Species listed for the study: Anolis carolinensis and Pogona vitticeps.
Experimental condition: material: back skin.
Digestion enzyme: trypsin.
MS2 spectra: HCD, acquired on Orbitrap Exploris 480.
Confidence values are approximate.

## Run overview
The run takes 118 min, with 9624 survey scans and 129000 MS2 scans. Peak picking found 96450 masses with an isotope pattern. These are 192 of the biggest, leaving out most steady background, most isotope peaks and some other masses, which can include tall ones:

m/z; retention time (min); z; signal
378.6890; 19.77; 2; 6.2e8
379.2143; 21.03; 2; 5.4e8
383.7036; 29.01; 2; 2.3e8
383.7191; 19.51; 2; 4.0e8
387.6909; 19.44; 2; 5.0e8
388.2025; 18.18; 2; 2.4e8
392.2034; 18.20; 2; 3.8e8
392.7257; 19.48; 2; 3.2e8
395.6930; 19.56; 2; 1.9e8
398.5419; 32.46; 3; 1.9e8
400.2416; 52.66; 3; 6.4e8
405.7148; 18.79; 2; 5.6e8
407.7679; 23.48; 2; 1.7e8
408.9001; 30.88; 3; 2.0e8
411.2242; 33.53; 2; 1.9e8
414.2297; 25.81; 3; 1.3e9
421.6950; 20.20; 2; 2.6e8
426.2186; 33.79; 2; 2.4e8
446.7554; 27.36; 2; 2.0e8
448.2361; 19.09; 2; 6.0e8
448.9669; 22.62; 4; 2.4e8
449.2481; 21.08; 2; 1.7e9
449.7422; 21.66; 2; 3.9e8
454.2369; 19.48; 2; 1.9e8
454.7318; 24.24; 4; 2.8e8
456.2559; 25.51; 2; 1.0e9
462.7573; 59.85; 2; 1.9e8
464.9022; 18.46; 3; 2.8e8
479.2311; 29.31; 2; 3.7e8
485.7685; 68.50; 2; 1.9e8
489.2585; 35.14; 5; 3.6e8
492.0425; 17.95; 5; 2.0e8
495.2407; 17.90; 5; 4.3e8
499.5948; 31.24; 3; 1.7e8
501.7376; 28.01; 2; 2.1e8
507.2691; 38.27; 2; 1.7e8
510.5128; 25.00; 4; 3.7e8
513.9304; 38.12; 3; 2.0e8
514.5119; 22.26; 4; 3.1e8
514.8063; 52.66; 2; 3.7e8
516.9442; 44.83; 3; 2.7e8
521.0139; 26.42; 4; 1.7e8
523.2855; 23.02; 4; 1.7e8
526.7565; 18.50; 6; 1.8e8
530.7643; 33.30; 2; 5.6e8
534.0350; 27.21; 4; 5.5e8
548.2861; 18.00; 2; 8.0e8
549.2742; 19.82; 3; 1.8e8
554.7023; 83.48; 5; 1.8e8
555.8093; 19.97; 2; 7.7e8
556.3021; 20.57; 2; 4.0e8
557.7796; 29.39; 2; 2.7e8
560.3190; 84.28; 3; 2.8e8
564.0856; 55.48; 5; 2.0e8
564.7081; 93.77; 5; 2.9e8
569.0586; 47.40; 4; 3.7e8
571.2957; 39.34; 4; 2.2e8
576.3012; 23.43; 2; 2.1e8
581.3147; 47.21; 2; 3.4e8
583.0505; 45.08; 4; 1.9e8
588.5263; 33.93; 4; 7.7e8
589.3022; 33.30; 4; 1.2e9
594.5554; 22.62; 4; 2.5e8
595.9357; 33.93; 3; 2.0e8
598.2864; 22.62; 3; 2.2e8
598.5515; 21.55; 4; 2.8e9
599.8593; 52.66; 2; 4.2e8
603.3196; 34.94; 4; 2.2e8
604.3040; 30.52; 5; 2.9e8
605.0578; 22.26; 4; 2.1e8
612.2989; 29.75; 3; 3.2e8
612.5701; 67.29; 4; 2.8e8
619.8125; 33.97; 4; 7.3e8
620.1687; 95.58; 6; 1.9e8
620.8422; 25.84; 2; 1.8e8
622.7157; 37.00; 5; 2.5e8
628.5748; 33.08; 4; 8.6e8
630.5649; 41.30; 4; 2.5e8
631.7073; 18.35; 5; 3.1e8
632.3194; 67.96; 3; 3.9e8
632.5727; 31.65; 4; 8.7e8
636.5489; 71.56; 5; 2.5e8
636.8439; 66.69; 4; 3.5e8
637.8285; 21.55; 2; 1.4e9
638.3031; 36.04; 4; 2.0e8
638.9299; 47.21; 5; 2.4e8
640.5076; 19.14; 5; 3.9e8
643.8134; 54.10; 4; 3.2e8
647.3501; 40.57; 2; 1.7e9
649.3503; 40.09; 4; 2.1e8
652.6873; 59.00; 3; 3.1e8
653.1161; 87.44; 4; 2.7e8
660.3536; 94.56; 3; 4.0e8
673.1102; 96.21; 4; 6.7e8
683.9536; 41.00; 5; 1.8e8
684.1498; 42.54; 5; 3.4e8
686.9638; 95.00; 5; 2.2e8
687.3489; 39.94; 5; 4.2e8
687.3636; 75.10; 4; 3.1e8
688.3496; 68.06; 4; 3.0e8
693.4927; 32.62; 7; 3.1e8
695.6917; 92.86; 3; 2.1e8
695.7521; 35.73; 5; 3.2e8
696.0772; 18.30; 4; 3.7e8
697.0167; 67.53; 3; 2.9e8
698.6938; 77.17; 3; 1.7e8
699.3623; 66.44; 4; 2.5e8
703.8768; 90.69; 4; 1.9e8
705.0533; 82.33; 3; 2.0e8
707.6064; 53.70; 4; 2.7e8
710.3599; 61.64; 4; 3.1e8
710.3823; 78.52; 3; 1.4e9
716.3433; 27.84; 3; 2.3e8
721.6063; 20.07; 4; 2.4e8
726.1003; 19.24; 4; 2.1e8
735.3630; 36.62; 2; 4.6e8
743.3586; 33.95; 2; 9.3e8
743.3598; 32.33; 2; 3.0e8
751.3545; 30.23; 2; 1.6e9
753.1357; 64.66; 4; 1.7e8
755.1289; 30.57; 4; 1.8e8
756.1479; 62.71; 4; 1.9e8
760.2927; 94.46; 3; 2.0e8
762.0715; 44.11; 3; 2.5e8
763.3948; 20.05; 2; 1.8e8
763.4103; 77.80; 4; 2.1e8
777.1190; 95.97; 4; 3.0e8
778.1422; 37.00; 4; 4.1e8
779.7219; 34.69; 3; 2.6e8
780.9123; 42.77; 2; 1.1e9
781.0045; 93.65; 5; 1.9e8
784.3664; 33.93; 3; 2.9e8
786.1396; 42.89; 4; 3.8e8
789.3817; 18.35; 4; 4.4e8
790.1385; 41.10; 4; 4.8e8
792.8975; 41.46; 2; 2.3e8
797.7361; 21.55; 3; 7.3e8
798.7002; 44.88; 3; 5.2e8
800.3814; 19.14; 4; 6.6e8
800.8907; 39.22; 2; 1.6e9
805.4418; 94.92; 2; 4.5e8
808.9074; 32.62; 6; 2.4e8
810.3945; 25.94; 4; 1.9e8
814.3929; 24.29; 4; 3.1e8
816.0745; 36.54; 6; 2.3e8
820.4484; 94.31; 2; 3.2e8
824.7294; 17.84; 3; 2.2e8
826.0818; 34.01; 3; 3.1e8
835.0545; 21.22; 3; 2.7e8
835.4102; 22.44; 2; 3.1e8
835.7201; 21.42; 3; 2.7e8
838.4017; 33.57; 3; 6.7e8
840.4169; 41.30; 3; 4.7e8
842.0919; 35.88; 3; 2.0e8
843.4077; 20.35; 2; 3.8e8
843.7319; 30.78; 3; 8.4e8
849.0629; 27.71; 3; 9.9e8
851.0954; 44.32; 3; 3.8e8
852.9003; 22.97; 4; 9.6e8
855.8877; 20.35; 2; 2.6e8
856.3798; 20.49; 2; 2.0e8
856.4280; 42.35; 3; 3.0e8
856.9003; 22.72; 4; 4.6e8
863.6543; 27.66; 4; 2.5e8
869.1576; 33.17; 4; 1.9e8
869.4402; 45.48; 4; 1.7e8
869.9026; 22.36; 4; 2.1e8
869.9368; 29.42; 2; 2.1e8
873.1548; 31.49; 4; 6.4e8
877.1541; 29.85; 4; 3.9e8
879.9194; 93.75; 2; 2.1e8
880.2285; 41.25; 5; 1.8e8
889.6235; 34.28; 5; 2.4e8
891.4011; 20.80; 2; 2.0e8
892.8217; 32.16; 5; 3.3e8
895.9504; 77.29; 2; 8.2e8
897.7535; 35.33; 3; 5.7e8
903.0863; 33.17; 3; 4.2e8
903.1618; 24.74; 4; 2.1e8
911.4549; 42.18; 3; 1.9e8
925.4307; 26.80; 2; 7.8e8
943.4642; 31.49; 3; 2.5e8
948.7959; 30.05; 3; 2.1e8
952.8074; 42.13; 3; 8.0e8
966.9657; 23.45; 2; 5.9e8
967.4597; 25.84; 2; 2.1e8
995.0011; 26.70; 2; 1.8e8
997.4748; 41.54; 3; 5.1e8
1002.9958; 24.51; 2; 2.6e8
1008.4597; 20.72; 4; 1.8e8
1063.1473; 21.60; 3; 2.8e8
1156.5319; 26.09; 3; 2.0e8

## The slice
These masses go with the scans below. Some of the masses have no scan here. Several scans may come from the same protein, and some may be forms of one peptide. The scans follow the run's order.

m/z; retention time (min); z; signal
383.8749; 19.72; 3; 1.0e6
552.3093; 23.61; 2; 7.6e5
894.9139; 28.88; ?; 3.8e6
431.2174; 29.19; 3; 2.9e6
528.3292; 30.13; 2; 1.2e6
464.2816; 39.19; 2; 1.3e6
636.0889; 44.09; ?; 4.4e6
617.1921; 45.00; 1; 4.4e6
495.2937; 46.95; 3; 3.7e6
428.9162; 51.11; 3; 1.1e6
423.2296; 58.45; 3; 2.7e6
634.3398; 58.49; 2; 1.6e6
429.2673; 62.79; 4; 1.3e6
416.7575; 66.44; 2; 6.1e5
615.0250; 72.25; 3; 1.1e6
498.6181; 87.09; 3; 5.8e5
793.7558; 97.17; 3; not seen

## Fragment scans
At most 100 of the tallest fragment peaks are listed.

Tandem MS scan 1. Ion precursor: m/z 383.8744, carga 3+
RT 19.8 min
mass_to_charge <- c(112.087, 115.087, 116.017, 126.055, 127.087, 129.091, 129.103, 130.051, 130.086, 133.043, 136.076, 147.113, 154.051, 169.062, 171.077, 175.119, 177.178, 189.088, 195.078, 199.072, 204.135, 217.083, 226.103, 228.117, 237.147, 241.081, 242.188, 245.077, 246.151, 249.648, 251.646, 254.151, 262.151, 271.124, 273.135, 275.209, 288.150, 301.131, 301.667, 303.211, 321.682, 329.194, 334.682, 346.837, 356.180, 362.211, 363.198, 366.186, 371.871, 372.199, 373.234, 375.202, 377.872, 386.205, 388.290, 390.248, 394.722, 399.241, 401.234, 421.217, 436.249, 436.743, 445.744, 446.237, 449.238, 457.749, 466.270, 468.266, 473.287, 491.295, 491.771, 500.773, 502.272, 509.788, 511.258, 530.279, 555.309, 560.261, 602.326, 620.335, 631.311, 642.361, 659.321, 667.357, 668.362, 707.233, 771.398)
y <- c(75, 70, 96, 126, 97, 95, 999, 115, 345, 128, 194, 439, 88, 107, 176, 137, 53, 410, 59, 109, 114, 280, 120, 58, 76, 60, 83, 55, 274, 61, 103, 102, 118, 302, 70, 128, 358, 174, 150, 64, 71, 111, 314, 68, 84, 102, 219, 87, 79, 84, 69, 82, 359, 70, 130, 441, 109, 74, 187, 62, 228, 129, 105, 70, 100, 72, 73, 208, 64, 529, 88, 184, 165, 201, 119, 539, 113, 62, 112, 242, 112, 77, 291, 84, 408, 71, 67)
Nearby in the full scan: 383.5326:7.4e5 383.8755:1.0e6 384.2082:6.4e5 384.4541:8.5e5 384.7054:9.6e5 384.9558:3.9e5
Peaks accounted for: y1 +K = 147.113, y2 +R = 303.211, y3 +S = 390.248, y4 +T = 491.295, y4^2 = 246.151, y5 +E = 620.335, y8^2 +RLE = 509.788, b2 +MR = 288.150, b3 +L = 401.234, b4 +E = 530.279, b5 +E = 659.321, y1-H2O = 129.103, y1-NH3 = 130.086, y4-H2O = 473.287, y4-H2O^2 = 237.147, y5-H2O = 602.326, y5-H2O^2 = 301.667, y6-H2O^2 = 366.186, b2-NH3 = 271.124, precursor-H2O^3 = 377.872, Imm-R-NH3 = 112.087
Candidates:
  MRLEETSRK (99%)
From: Desmoplakin isoform X1 (DSP, A0ABM5GAM5)

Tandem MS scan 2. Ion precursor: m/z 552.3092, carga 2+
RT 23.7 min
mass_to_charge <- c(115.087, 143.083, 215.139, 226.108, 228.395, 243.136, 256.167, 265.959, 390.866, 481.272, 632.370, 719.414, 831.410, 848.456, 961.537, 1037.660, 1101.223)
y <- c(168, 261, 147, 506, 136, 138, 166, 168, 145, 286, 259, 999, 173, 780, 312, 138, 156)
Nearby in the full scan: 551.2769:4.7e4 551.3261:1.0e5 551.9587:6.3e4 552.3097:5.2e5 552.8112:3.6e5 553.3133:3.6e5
Peaks accounted for: y5 = 632.370, y6 +S = 719.414, y7 +E = 848.456, y8 +L = 961.537, y8^2 = 481.272, b2 +AA = 143.083, b3 +L = 256.167, a2 = 115.087, internal LE-CO = 215.139, internal LE = 243.136
Candidates:
  AALESESRLK (90%)
From: Desmoplakin isoform X1 (DSP, A0ABM5GAM5)

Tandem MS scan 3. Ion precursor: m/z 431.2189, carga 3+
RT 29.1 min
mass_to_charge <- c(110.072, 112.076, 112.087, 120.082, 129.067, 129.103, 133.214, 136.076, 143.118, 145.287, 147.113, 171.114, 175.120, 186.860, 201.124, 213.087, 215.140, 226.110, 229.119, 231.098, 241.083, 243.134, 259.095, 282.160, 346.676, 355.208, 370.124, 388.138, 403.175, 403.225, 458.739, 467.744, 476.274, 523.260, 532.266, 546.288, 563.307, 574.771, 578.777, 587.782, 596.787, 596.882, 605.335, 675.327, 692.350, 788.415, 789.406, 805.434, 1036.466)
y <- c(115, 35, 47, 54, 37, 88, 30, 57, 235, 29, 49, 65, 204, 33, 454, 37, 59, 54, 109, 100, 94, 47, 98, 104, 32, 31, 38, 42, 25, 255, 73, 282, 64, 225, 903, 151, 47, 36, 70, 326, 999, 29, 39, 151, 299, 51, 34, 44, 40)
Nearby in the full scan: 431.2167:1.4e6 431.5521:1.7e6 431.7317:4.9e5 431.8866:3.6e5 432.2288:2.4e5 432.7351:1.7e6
Peaks accounted for: y1 +R = 175.120, y4 +TMR = 563.307, y4^2 = 282.160, y5 +E = 692.350, y5^2 = 346.676, y6 +L = 805.434, y6^2 = 403.225, y7^2 +E = 467.744, y8^2 +E = 532.266, y9^2 +E = 596.787, b2 +VE = 229.119, y4-NH3 = 546.288, y5-NH3 = 675.327, y6-NH3 = 788.415, y7-H2O^2 = 458.739, y8-H2O^2 = 523.260, y9-H2O^2 = 587.782, a2 = 201.124, internal ET-H2O = 213.087, internal EL-CO = 215.140, internal ET = 231.098, internal EE-H2O = 241.083, internal EL = 243.134, internal EE = 259.095, internal EEE-H2O = 370.124, internal EEE = 388.138, Imm-R-NH3 = 112.087
Candidates:
  VEEELETMRR (99%)
From: Desmoplakin isoform X1 (DSP, A0ABM5GAM5)

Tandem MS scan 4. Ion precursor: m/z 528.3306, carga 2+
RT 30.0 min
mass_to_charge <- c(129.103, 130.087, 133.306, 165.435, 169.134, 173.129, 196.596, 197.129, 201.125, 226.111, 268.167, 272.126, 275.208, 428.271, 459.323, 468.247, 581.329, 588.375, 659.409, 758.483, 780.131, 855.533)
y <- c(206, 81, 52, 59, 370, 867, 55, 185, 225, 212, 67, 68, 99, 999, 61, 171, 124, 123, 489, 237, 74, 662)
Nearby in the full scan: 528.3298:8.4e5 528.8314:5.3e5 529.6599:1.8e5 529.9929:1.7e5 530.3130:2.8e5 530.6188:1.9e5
Peaks accounted for: y2 +KK = 275.208, y4 +AI = 459.323, y5 +E = 588.375, y6 +A = 659.409, y7 +V = 758.483, y8 +P = 855.533, y8^2 = 428.271, b2 +TV = 201.125, y1-H2O = 129.103, y1-NH3 = 130.087, a2 = 173.129, internal VP-CO = 169.134, internal VP = 197.129, internal PVA = 268.167, internal AEA = 272.126, internal PVAEA = 468.247, internal PVAEAI = 581.329
Candidates:
  TVPVAEAIKK (99%)
From: Desmoplakin isoform X1 (DSP, A0ABM5GAM5)

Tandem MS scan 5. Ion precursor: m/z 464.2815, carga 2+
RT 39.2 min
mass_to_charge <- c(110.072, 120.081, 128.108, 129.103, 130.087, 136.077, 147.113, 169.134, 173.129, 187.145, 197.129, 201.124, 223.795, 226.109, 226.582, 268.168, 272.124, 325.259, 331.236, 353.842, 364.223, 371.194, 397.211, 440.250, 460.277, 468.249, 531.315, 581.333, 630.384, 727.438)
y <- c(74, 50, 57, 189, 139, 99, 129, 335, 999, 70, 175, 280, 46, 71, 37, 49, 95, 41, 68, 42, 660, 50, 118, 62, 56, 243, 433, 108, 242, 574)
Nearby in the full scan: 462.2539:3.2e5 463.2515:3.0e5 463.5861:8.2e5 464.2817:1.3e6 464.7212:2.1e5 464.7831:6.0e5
Relative to scan 4, this peptide measures about 128.10 Da lighter. Shared peaks include that scan's b2. Shifted by that mass: scan 4's y2 to 147.113 (y1 here), y5 to 460.277 (y4 here), y6 to 531.315 (y5 here), y7 to 630.384 (y6 here), y8 to 727.438 (y7 here).
Peaks accounted for: y1 +K = 147.113, y3 +AI = 331.236, y4 +E = 460.277, y5 +A = 531.315, y6 +V = 630.384, y7 +P = 727.438, y7^2 = 364.223, b2 +TV = 201.124, y1-H2O = 129.103, y1-NH3 = 130.087, a2 = 173.129, internal VP-CO = 169.134, internal VP = 197.129, internal PVA = 268.168, internal AEA = 272.124, internal VAEA = 371.194, internal PVAE = 397.211, internal PVAEA = 468.249, internal PVAEAI = 581.333
Candidates:
  TVPVAEAIK (99%)
From: Desmoplakin isoform X1 (DSP, A0ABM5GAM5)

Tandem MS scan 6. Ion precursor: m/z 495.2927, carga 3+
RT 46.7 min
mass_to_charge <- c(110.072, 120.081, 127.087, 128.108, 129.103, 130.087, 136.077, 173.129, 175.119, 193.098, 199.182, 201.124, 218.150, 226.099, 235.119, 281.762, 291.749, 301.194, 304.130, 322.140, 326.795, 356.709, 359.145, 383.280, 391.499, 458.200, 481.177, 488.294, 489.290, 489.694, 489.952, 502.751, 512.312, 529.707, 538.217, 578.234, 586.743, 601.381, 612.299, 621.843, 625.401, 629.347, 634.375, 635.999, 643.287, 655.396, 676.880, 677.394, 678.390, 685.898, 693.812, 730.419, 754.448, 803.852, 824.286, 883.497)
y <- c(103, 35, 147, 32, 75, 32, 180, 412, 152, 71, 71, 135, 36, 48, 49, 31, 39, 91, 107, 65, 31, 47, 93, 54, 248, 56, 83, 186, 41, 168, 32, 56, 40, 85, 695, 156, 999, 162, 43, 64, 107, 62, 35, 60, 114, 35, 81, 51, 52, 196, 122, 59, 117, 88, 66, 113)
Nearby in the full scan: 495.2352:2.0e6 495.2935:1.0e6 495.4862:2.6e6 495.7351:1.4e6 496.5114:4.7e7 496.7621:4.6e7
Peaks accounted for: y2 +AK = 218.150, y4 +NR = 488.294, y5 +L = 601.381, y5^2 = 301.194, y6 +E = 730.419, y10^2 = 629.347, y11^2 +L = 685.898, b3 +LLR = 383.280, b5 +LE = 625.401, b6 +E = 754.448, b7 +E = 883.497, y1-H2O = 129.103, y1-NH3 = 130.087, y2-NH3 = 201.124, y6-H2O^2 = 356.709, y11-H2O^2 = 676.880, a2 = 199.182, precursor-H2O^3 = 489.290
Candidates:
  LLRLEEELNRAK (99%)
From: Desmoplakin isoform X1 (DSP, A0ABM5GAM5)

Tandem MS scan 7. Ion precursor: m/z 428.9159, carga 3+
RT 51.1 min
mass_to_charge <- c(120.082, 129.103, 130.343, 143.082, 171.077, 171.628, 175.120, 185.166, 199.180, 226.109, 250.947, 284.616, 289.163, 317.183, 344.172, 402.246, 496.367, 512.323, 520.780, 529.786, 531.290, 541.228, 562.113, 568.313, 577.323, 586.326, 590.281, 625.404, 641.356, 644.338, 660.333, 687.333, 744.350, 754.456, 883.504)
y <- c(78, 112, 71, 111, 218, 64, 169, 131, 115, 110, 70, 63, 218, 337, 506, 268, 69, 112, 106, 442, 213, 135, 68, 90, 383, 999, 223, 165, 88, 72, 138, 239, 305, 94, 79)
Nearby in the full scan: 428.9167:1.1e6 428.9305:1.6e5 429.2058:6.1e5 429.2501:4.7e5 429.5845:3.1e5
Against scan 6, this peptide measures about 199.13 Da lighter. Shared peaks include scan 6's b5, b6 and b7. Shifted by that mass, divided by the ion's charge: scan 6's y4 to 289.163 (y2 here), y5 to 402.246 (y3 here), y6 to 531.290 (y4 here), y10^2 to 529.786 (y8^2 here), y11^2 to 586.326 (y9^2 here).
Peaks accounted for: y1 +R = 175.120, y2 +N = 289.163, y3 +L = 402.246, y4 +E = 531.290, y5 +E = 660.333, y8^2 +RLE = 529.786, y9^2 +L = 586.326, b4 = 496.367, b5 +E = 625.404, b6 +E = 754.456, b7 +E = 883.504, y8-H2O^2 = 520.780, y9-H2O^2 = 577.323, a2 = 199.180, internal LRLE = 512.323
Candidates:
  LLRLEEELNR (99%)
From: Desmoplakin isoform X1 (DSP, A0ABM5GAM5)

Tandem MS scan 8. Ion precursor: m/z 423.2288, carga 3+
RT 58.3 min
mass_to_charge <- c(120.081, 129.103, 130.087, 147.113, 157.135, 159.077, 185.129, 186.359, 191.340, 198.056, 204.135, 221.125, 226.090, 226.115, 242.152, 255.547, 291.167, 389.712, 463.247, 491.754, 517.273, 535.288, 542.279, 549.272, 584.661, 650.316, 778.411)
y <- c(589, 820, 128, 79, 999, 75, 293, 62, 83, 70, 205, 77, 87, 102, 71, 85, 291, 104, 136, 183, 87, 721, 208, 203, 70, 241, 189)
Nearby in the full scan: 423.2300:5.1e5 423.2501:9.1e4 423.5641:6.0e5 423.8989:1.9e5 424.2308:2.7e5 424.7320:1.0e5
Peaks accounted for: y1 +K = 147.113, y2 +G = 204.135, y3 +S = 291.167, y5 +PF = 535.288, y6 +D = 650.316, y7 +K = 778.411, y7^2 = 389.712, y8^2 +F = 463.247, y9^2 +G = 491.754, y10^2 +T = 542.279, b2 +AI = 185.129, y1-H2O = 129.103, y1-NH3 = 130.087, a2 = 157.135, internal TG = 159.077, Imm-F = 120.081
Candidates:
  AITGFKDPFSGK (99%)
From: Desmoplakin isoform X1 (DSP, A0ABM5GAM5)

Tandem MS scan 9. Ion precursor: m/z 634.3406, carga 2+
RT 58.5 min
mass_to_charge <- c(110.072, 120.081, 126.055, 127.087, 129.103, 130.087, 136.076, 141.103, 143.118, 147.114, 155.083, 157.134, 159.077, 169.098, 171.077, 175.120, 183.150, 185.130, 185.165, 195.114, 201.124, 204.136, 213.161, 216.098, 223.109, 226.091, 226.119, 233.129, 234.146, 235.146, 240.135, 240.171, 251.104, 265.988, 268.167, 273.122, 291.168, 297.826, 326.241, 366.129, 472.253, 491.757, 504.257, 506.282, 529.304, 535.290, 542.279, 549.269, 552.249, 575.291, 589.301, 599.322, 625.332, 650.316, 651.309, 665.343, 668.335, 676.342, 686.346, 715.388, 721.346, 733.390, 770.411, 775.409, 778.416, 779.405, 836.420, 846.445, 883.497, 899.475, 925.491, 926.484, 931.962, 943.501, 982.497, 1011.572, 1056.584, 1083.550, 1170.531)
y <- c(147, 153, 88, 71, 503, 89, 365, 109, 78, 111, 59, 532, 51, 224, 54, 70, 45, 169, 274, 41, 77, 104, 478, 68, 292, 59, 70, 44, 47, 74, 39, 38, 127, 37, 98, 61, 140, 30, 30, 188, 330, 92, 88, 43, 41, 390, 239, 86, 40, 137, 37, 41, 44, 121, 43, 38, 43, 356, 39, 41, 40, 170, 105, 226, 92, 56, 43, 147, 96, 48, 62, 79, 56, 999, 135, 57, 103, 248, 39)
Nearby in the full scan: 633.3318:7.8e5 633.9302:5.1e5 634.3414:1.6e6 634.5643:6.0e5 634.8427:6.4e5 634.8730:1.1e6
The same neutral mass as scan 8, in a different charge state and at about the same time. Shared peaks include scan 8's y1, y2, y3, y5, y6, y7, y9^2 and y10^2.
Peaks accounted for: y1 +K = 147.114, y2 +G = 204.136, y3 +S = 291.168, y5 +PF = 535.290, y6 +D = 650.316, y7 +K = 778.416, y8 +F = 925.491, y9 +G = 982.497, y9^2 = 491.757, y10 +T = 1083.550, y10^2 = 542.279, b2 +AI = 185.130, b7 = 733.390, y1-H2O = 129.103, y1-NH3 = 130.087, b3-H2O = 268.167, b5-H2O = 472.253, b7-H2O = 715.388, a2 = 157.134, precursor-H2O^2 = 625.332, Imm-F = 120.081
Candidates:
  AITGFKDPFSGK (99%)
From: Desmoplakin isoform X1 (DSP, A0ABM5GAM5)
Probably co-isolated: LVIPAVTAANSGR, 2+, precursor 634.87. Ions: y1 = 175.120, b2 = 213.161, y5 = 504.257, y6 = 575.291, y7 = 676.342, y8 = 775.409, y9 = 846.445, y10 = 943.501, y11 = 1056.584

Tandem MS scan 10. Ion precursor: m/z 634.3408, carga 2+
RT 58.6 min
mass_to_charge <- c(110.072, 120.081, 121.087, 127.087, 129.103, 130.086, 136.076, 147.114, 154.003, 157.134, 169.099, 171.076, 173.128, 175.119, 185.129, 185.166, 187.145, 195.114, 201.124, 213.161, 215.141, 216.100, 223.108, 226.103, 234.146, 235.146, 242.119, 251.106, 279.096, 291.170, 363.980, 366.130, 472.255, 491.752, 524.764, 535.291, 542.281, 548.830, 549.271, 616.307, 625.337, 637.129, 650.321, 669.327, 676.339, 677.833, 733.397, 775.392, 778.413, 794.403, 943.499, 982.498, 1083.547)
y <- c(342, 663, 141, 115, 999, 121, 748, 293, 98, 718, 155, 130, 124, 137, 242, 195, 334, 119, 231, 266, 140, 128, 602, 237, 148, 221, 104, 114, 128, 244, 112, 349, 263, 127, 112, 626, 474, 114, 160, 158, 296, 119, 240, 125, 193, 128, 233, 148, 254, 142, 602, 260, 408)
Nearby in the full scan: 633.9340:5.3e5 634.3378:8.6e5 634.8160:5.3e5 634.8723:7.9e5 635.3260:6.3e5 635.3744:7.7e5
Same precursor as scan 9 and at about the same time. The peaks in common include scan 9's y3, y5, y6, y7, y9, y9^2, y10 and y10^2.
Peaks accounted for: y1 +K = 147.114, y3 +SG = 291.170, y5 +PF = 535.291, y6 +D = 650.321, y7 +K = 778.413, y9 +GF = 982.498, y9^2 = 491.752, y10 +T = 1083.547, y10^2 = 542.281, b2 +AI = 185.129, b7 = 733.397, y1-H2O = 129.103, y1-NH3 = 130.086, b5-H2O = 472.255, a2 = 157.134, precursor-H2O^2 = 625.337, Imm-F = 120.081
Candidates:
  AITGFKDPFSGK (99%)
From: Desmoplakin isoform X1 (DSP, A0ABM5GAM5)

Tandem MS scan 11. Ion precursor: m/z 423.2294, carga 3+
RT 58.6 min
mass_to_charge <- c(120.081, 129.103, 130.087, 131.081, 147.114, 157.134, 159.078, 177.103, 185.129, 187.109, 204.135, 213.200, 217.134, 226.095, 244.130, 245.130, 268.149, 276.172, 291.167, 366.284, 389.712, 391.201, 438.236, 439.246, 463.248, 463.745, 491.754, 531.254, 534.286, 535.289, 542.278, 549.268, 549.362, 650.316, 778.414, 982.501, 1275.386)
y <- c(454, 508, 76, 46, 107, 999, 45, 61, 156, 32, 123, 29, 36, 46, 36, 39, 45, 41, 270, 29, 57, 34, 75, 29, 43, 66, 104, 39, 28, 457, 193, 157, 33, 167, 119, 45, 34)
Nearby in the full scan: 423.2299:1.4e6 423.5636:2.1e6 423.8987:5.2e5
The same neutral mass as scan 9, at another charge and at about the same time. Shared peaks include scan 9's y2, y3, y5, y6, y7, y9, y9^2 and y10^2.
Peaks accounted for: y1 +K = 147.114, y2 +G = 204.135, y3 +S = 291.167, y4 +F = 438.236, y5 +P = 535.289, y5^2 = 268.149, y6 +D = 650.316, y7 +K = 778.414, y7^2 = 389.712, y8^2 +F = 463.248, y9 +G = 982.501, y9^2 = 491.754, y10^2 +T = 542.278, b2 +AI = 185.129, y1-H2O = 129.103, y1-NH3 = 130.087, y2-NH3 = 187.109, a2 = 157.134, internal TG-CO = 131.081, internal TG = 159.078, internal PF-CO = 217.134, internal KD = 244.130, internal PF = 245.130, internal FK = 276.172, internal FKD = 391.201, Imm-F = 120.081
Candidates:
  AITGFKDPFSGK (99%)
From: Desmoplakin isoform X1 (DSP, A0ABM5GAM5)

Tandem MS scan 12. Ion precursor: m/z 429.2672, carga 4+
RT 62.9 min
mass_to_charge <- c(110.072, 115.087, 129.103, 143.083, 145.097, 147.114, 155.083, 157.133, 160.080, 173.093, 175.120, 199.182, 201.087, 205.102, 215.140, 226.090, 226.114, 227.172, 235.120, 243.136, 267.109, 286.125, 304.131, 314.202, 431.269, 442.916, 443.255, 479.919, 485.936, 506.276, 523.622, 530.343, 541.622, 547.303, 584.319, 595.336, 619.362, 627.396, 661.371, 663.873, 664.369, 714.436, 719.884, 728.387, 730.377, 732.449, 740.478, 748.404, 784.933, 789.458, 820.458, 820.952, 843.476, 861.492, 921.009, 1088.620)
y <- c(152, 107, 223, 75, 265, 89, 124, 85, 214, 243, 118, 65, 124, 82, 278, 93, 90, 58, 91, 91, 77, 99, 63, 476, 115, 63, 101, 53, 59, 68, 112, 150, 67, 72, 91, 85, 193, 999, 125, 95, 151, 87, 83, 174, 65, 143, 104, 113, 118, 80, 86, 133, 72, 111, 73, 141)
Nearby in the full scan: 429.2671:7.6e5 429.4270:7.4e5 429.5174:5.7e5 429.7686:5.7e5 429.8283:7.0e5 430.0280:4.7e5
Peaks accounted for: y1 +R = 175.120, y3 +QK = 431.269, y4 +V = 530.343, y5 +P = 627.396, y5^2 = 314.202, y6 +L = 740.478, b2 +IE = 243.136, b7 = 748.404, b8 +L = 861.492, b8-H2O = 843.476, a2 = 215.140, internal PHTGL = 506.276, internal PHTGLL = 619.362, Imm-H = 110.072
Candidates:
  IEPHTGLLLLPVQKR (99%)
From: Desmoplakin isoform X1 (DSP, A0ABM5GAM5)

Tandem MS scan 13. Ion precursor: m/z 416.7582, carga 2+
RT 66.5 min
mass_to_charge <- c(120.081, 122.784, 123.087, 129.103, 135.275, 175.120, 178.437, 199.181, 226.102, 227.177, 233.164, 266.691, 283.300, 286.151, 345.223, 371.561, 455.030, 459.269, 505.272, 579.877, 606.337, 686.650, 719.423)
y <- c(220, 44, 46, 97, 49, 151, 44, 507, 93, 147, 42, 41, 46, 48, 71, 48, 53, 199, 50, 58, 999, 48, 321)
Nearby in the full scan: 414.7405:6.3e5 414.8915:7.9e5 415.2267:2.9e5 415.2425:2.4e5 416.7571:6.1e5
Peaks accounted for: y1 +R = 175.120, y3 +GL = 345.223, y4 +N = 459.269, y5 +F = 606.337, y6 +L = 719.423, b2 +LL = 227.177, a2 = 199.181, Imm-F = 120.081
Candidates:
  LLFNGLR (99%)
From: Desmoplakin isoform X1 (DSP, A0ABM5GAM5)

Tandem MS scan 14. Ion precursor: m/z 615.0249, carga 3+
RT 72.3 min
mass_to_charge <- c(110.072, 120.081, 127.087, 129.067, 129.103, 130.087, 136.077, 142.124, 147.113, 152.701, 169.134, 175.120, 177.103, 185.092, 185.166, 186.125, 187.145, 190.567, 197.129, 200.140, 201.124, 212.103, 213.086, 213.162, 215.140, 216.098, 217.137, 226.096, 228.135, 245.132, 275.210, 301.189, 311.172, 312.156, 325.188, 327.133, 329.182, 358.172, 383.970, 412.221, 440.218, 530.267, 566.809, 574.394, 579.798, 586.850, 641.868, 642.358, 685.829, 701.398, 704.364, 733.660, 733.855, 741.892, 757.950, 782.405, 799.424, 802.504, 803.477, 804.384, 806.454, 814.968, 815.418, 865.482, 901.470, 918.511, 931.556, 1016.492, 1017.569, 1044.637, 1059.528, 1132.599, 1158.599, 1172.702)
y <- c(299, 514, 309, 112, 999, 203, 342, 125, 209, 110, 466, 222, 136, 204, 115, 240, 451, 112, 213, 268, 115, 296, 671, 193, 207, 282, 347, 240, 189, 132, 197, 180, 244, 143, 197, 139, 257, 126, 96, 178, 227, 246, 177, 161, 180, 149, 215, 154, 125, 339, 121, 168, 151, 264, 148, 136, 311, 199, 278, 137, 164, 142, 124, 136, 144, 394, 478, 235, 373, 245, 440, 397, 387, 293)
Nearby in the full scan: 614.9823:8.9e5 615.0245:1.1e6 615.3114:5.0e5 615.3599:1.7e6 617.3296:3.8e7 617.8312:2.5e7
Peaks accounted for: y1 +K = 147.113, y2 +K = 275.210, y5 +SIV = 574.394, y7 +EV = 802.504, y8 +E = 931.556, y9 +I = 1044.637, y10 +Q = 1172.702, y10^2 = 586.850, y12^2 +TQ = 701.398, y13^2 +L = 757.950, y14^2 +N = 814.968, y15^2 +T = 865.482, b2 +IT = 215.140, b3 +N = 329.182, b7 = 799.424, y1-H2O = 129.103, y1-NH3 = 130.087, y11-H2O^2 = 641.868, y11-NH3^2 = 642.358, y14-NH3^2 = 806.454, b2-H2O = 197.129, b3-H2O = 311.172, b3-NH3 = 312.156, b7-NH3 = 782.405, a2 = 187.145, a3 = 301.189, internal TQQ = 358.172
Candidates:
  ITNLTQQIEEVSIVKK (99%)
From: Desmoplakin isoform X1 (DSP, A0ABM5GAM5)

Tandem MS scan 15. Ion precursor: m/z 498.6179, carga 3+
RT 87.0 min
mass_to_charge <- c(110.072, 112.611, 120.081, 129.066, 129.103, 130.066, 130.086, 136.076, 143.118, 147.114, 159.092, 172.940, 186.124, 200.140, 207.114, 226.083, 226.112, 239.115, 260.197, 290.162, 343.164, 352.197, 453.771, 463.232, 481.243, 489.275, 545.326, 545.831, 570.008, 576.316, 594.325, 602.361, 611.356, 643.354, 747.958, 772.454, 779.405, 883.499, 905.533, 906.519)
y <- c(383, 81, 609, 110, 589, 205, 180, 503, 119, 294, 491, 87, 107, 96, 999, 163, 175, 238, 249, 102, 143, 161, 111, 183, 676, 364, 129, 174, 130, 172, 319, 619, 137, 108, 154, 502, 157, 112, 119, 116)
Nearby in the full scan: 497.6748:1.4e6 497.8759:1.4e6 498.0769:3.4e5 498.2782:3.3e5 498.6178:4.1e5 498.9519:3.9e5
Peaks accounted for: y1 +K = 147.114, y2 +L = 260.197, y4 +ND = 489.275, y5 +I = 602.361, y7 +GL = 772.454, b2 +HT = 239.115, b3 +L = 352.197, b4 +E = 481.243, b5 +L = 594.325, b7 +QG = 779.405, y1-H2O = 129.103, y1-NH3 = 130.086, y8-NH3 = 883.499, b4-H2O = 463.232, b5-H2O = 576.316, internal IND = 343.164, Imm-H = 110.072
Candidates:
  HTLELQGLINDLK (99%)
From: Desmoplakin isoform X1 (DSP, A0ABM5GAM5)

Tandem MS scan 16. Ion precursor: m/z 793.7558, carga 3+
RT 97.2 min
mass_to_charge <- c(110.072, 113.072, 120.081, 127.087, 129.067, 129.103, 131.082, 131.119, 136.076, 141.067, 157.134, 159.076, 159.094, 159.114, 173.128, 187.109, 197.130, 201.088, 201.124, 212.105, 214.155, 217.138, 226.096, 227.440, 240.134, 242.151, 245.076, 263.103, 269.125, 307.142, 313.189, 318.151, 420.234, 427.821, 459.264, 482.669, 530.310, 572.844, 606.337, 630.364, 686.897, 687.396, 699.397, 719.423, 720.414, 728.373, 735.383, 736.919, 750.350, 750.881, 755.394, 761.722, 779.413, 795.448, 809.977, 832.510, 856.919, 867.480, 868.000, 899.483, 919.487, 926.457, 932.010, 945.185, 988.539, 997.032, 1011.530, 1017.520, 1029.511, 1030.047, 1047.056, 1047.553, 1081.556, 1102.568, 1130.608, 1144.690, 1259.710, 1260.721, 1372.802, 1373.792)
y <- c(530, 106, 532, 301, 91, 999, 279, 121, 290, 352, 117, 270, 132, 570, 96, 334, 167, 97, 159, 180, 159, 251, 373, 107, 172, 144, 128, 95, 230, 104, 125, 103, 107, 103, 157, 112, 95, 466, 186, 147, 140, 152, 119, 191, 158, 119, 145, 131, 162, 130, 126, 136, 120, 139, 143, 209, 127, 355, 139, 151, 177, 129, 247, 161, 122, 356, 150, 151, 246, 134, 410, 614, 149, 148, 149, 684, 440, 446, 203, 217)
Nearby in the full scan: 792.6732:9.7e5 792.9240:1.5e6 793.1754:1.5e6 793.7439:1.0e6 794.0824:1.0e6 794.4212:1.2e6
Compared with scan 13, this peptide measures about 1546.74 Da heavier. The peaks in common include that scan's y4, y5 and y6.
Peaks accounted for: y4 = 459.264, y5 +F = 606.337, y6 +L = 719.423, y7 +L = 832.510, y10 +PSK = 1144.690, y10^2 = 572.844, y11 +D = 1259.710, y11^2 = 630.364, y12 +I = 1372.802, y12^2 = 686.897, y14^2 +FV = 809.977, y15^2 +D = 867.480, y16^2 +E = 932.010, y18^2 +TE = 1047.056, b2 +GT = 159.076, y19-NH3^2 = 1102.568, b2-H2O = 141.067, b3-H2O = 269.125, a2 = 131.082, internal PSK = 313.189, Imm-F = 120.081, y12^2 isotope = 687.396, y18^2 isotope = 1047.553, y11 isotope = 1260.721
Candidates:
  GTQTEEDFVIDPSKLLFNGLR (90%)
From: Desmoplakin isoform X1 (DSP, A0ABM5GAM5)

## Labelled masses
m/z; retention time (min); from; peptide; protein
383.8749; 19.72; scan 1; MRLEETSRK; DSP
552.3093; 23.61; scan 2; AALESESRLK; DSP
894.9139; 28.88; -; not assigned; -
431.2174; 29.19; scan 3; VEEELETMRR; DSP
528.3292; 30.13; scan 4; TVPVAEAIKK; DSP
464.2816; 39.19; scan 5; TVPVAEAIK; DSP
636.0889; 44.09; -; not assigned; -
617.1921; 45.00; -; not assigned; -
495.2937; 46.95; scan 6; LLRLEEELNRAK; DSP
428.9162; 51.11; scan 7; LLRLEEELNR; DSP
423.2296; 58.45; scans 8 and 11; AITGFKDPFSGK; DSP
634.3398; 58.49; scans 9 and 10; AITGFKDPFSGK; DSP
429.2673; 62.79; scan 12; IEPHTGLLLLPVQKR; DSP
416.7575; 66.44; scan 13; LLFNGLR; DSP
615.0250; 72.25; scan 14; ITNLTQQIEEVSIVKK; DSP
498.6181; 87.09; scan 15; HTLELQGLINDLK; DSP
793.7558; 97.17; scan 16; GTQTEEDFVIDPSKLLFNGLR; DSP

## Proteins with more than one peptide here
- Scans 1, 2, 3, 4, 5, 6, 7, 8, 9, 10, 11, 12, 13, 14, 15 and 16: 13 peptides of Desmoplakin isoform X1 (DSP, A0ABM5GAM5). These scans cover residues 1620-1629, 1638-1653, 1788-1800, 1855-1876, 1941-1949, 1978-1998, 2118-2139 and 2215-2229 of its 2882 residues.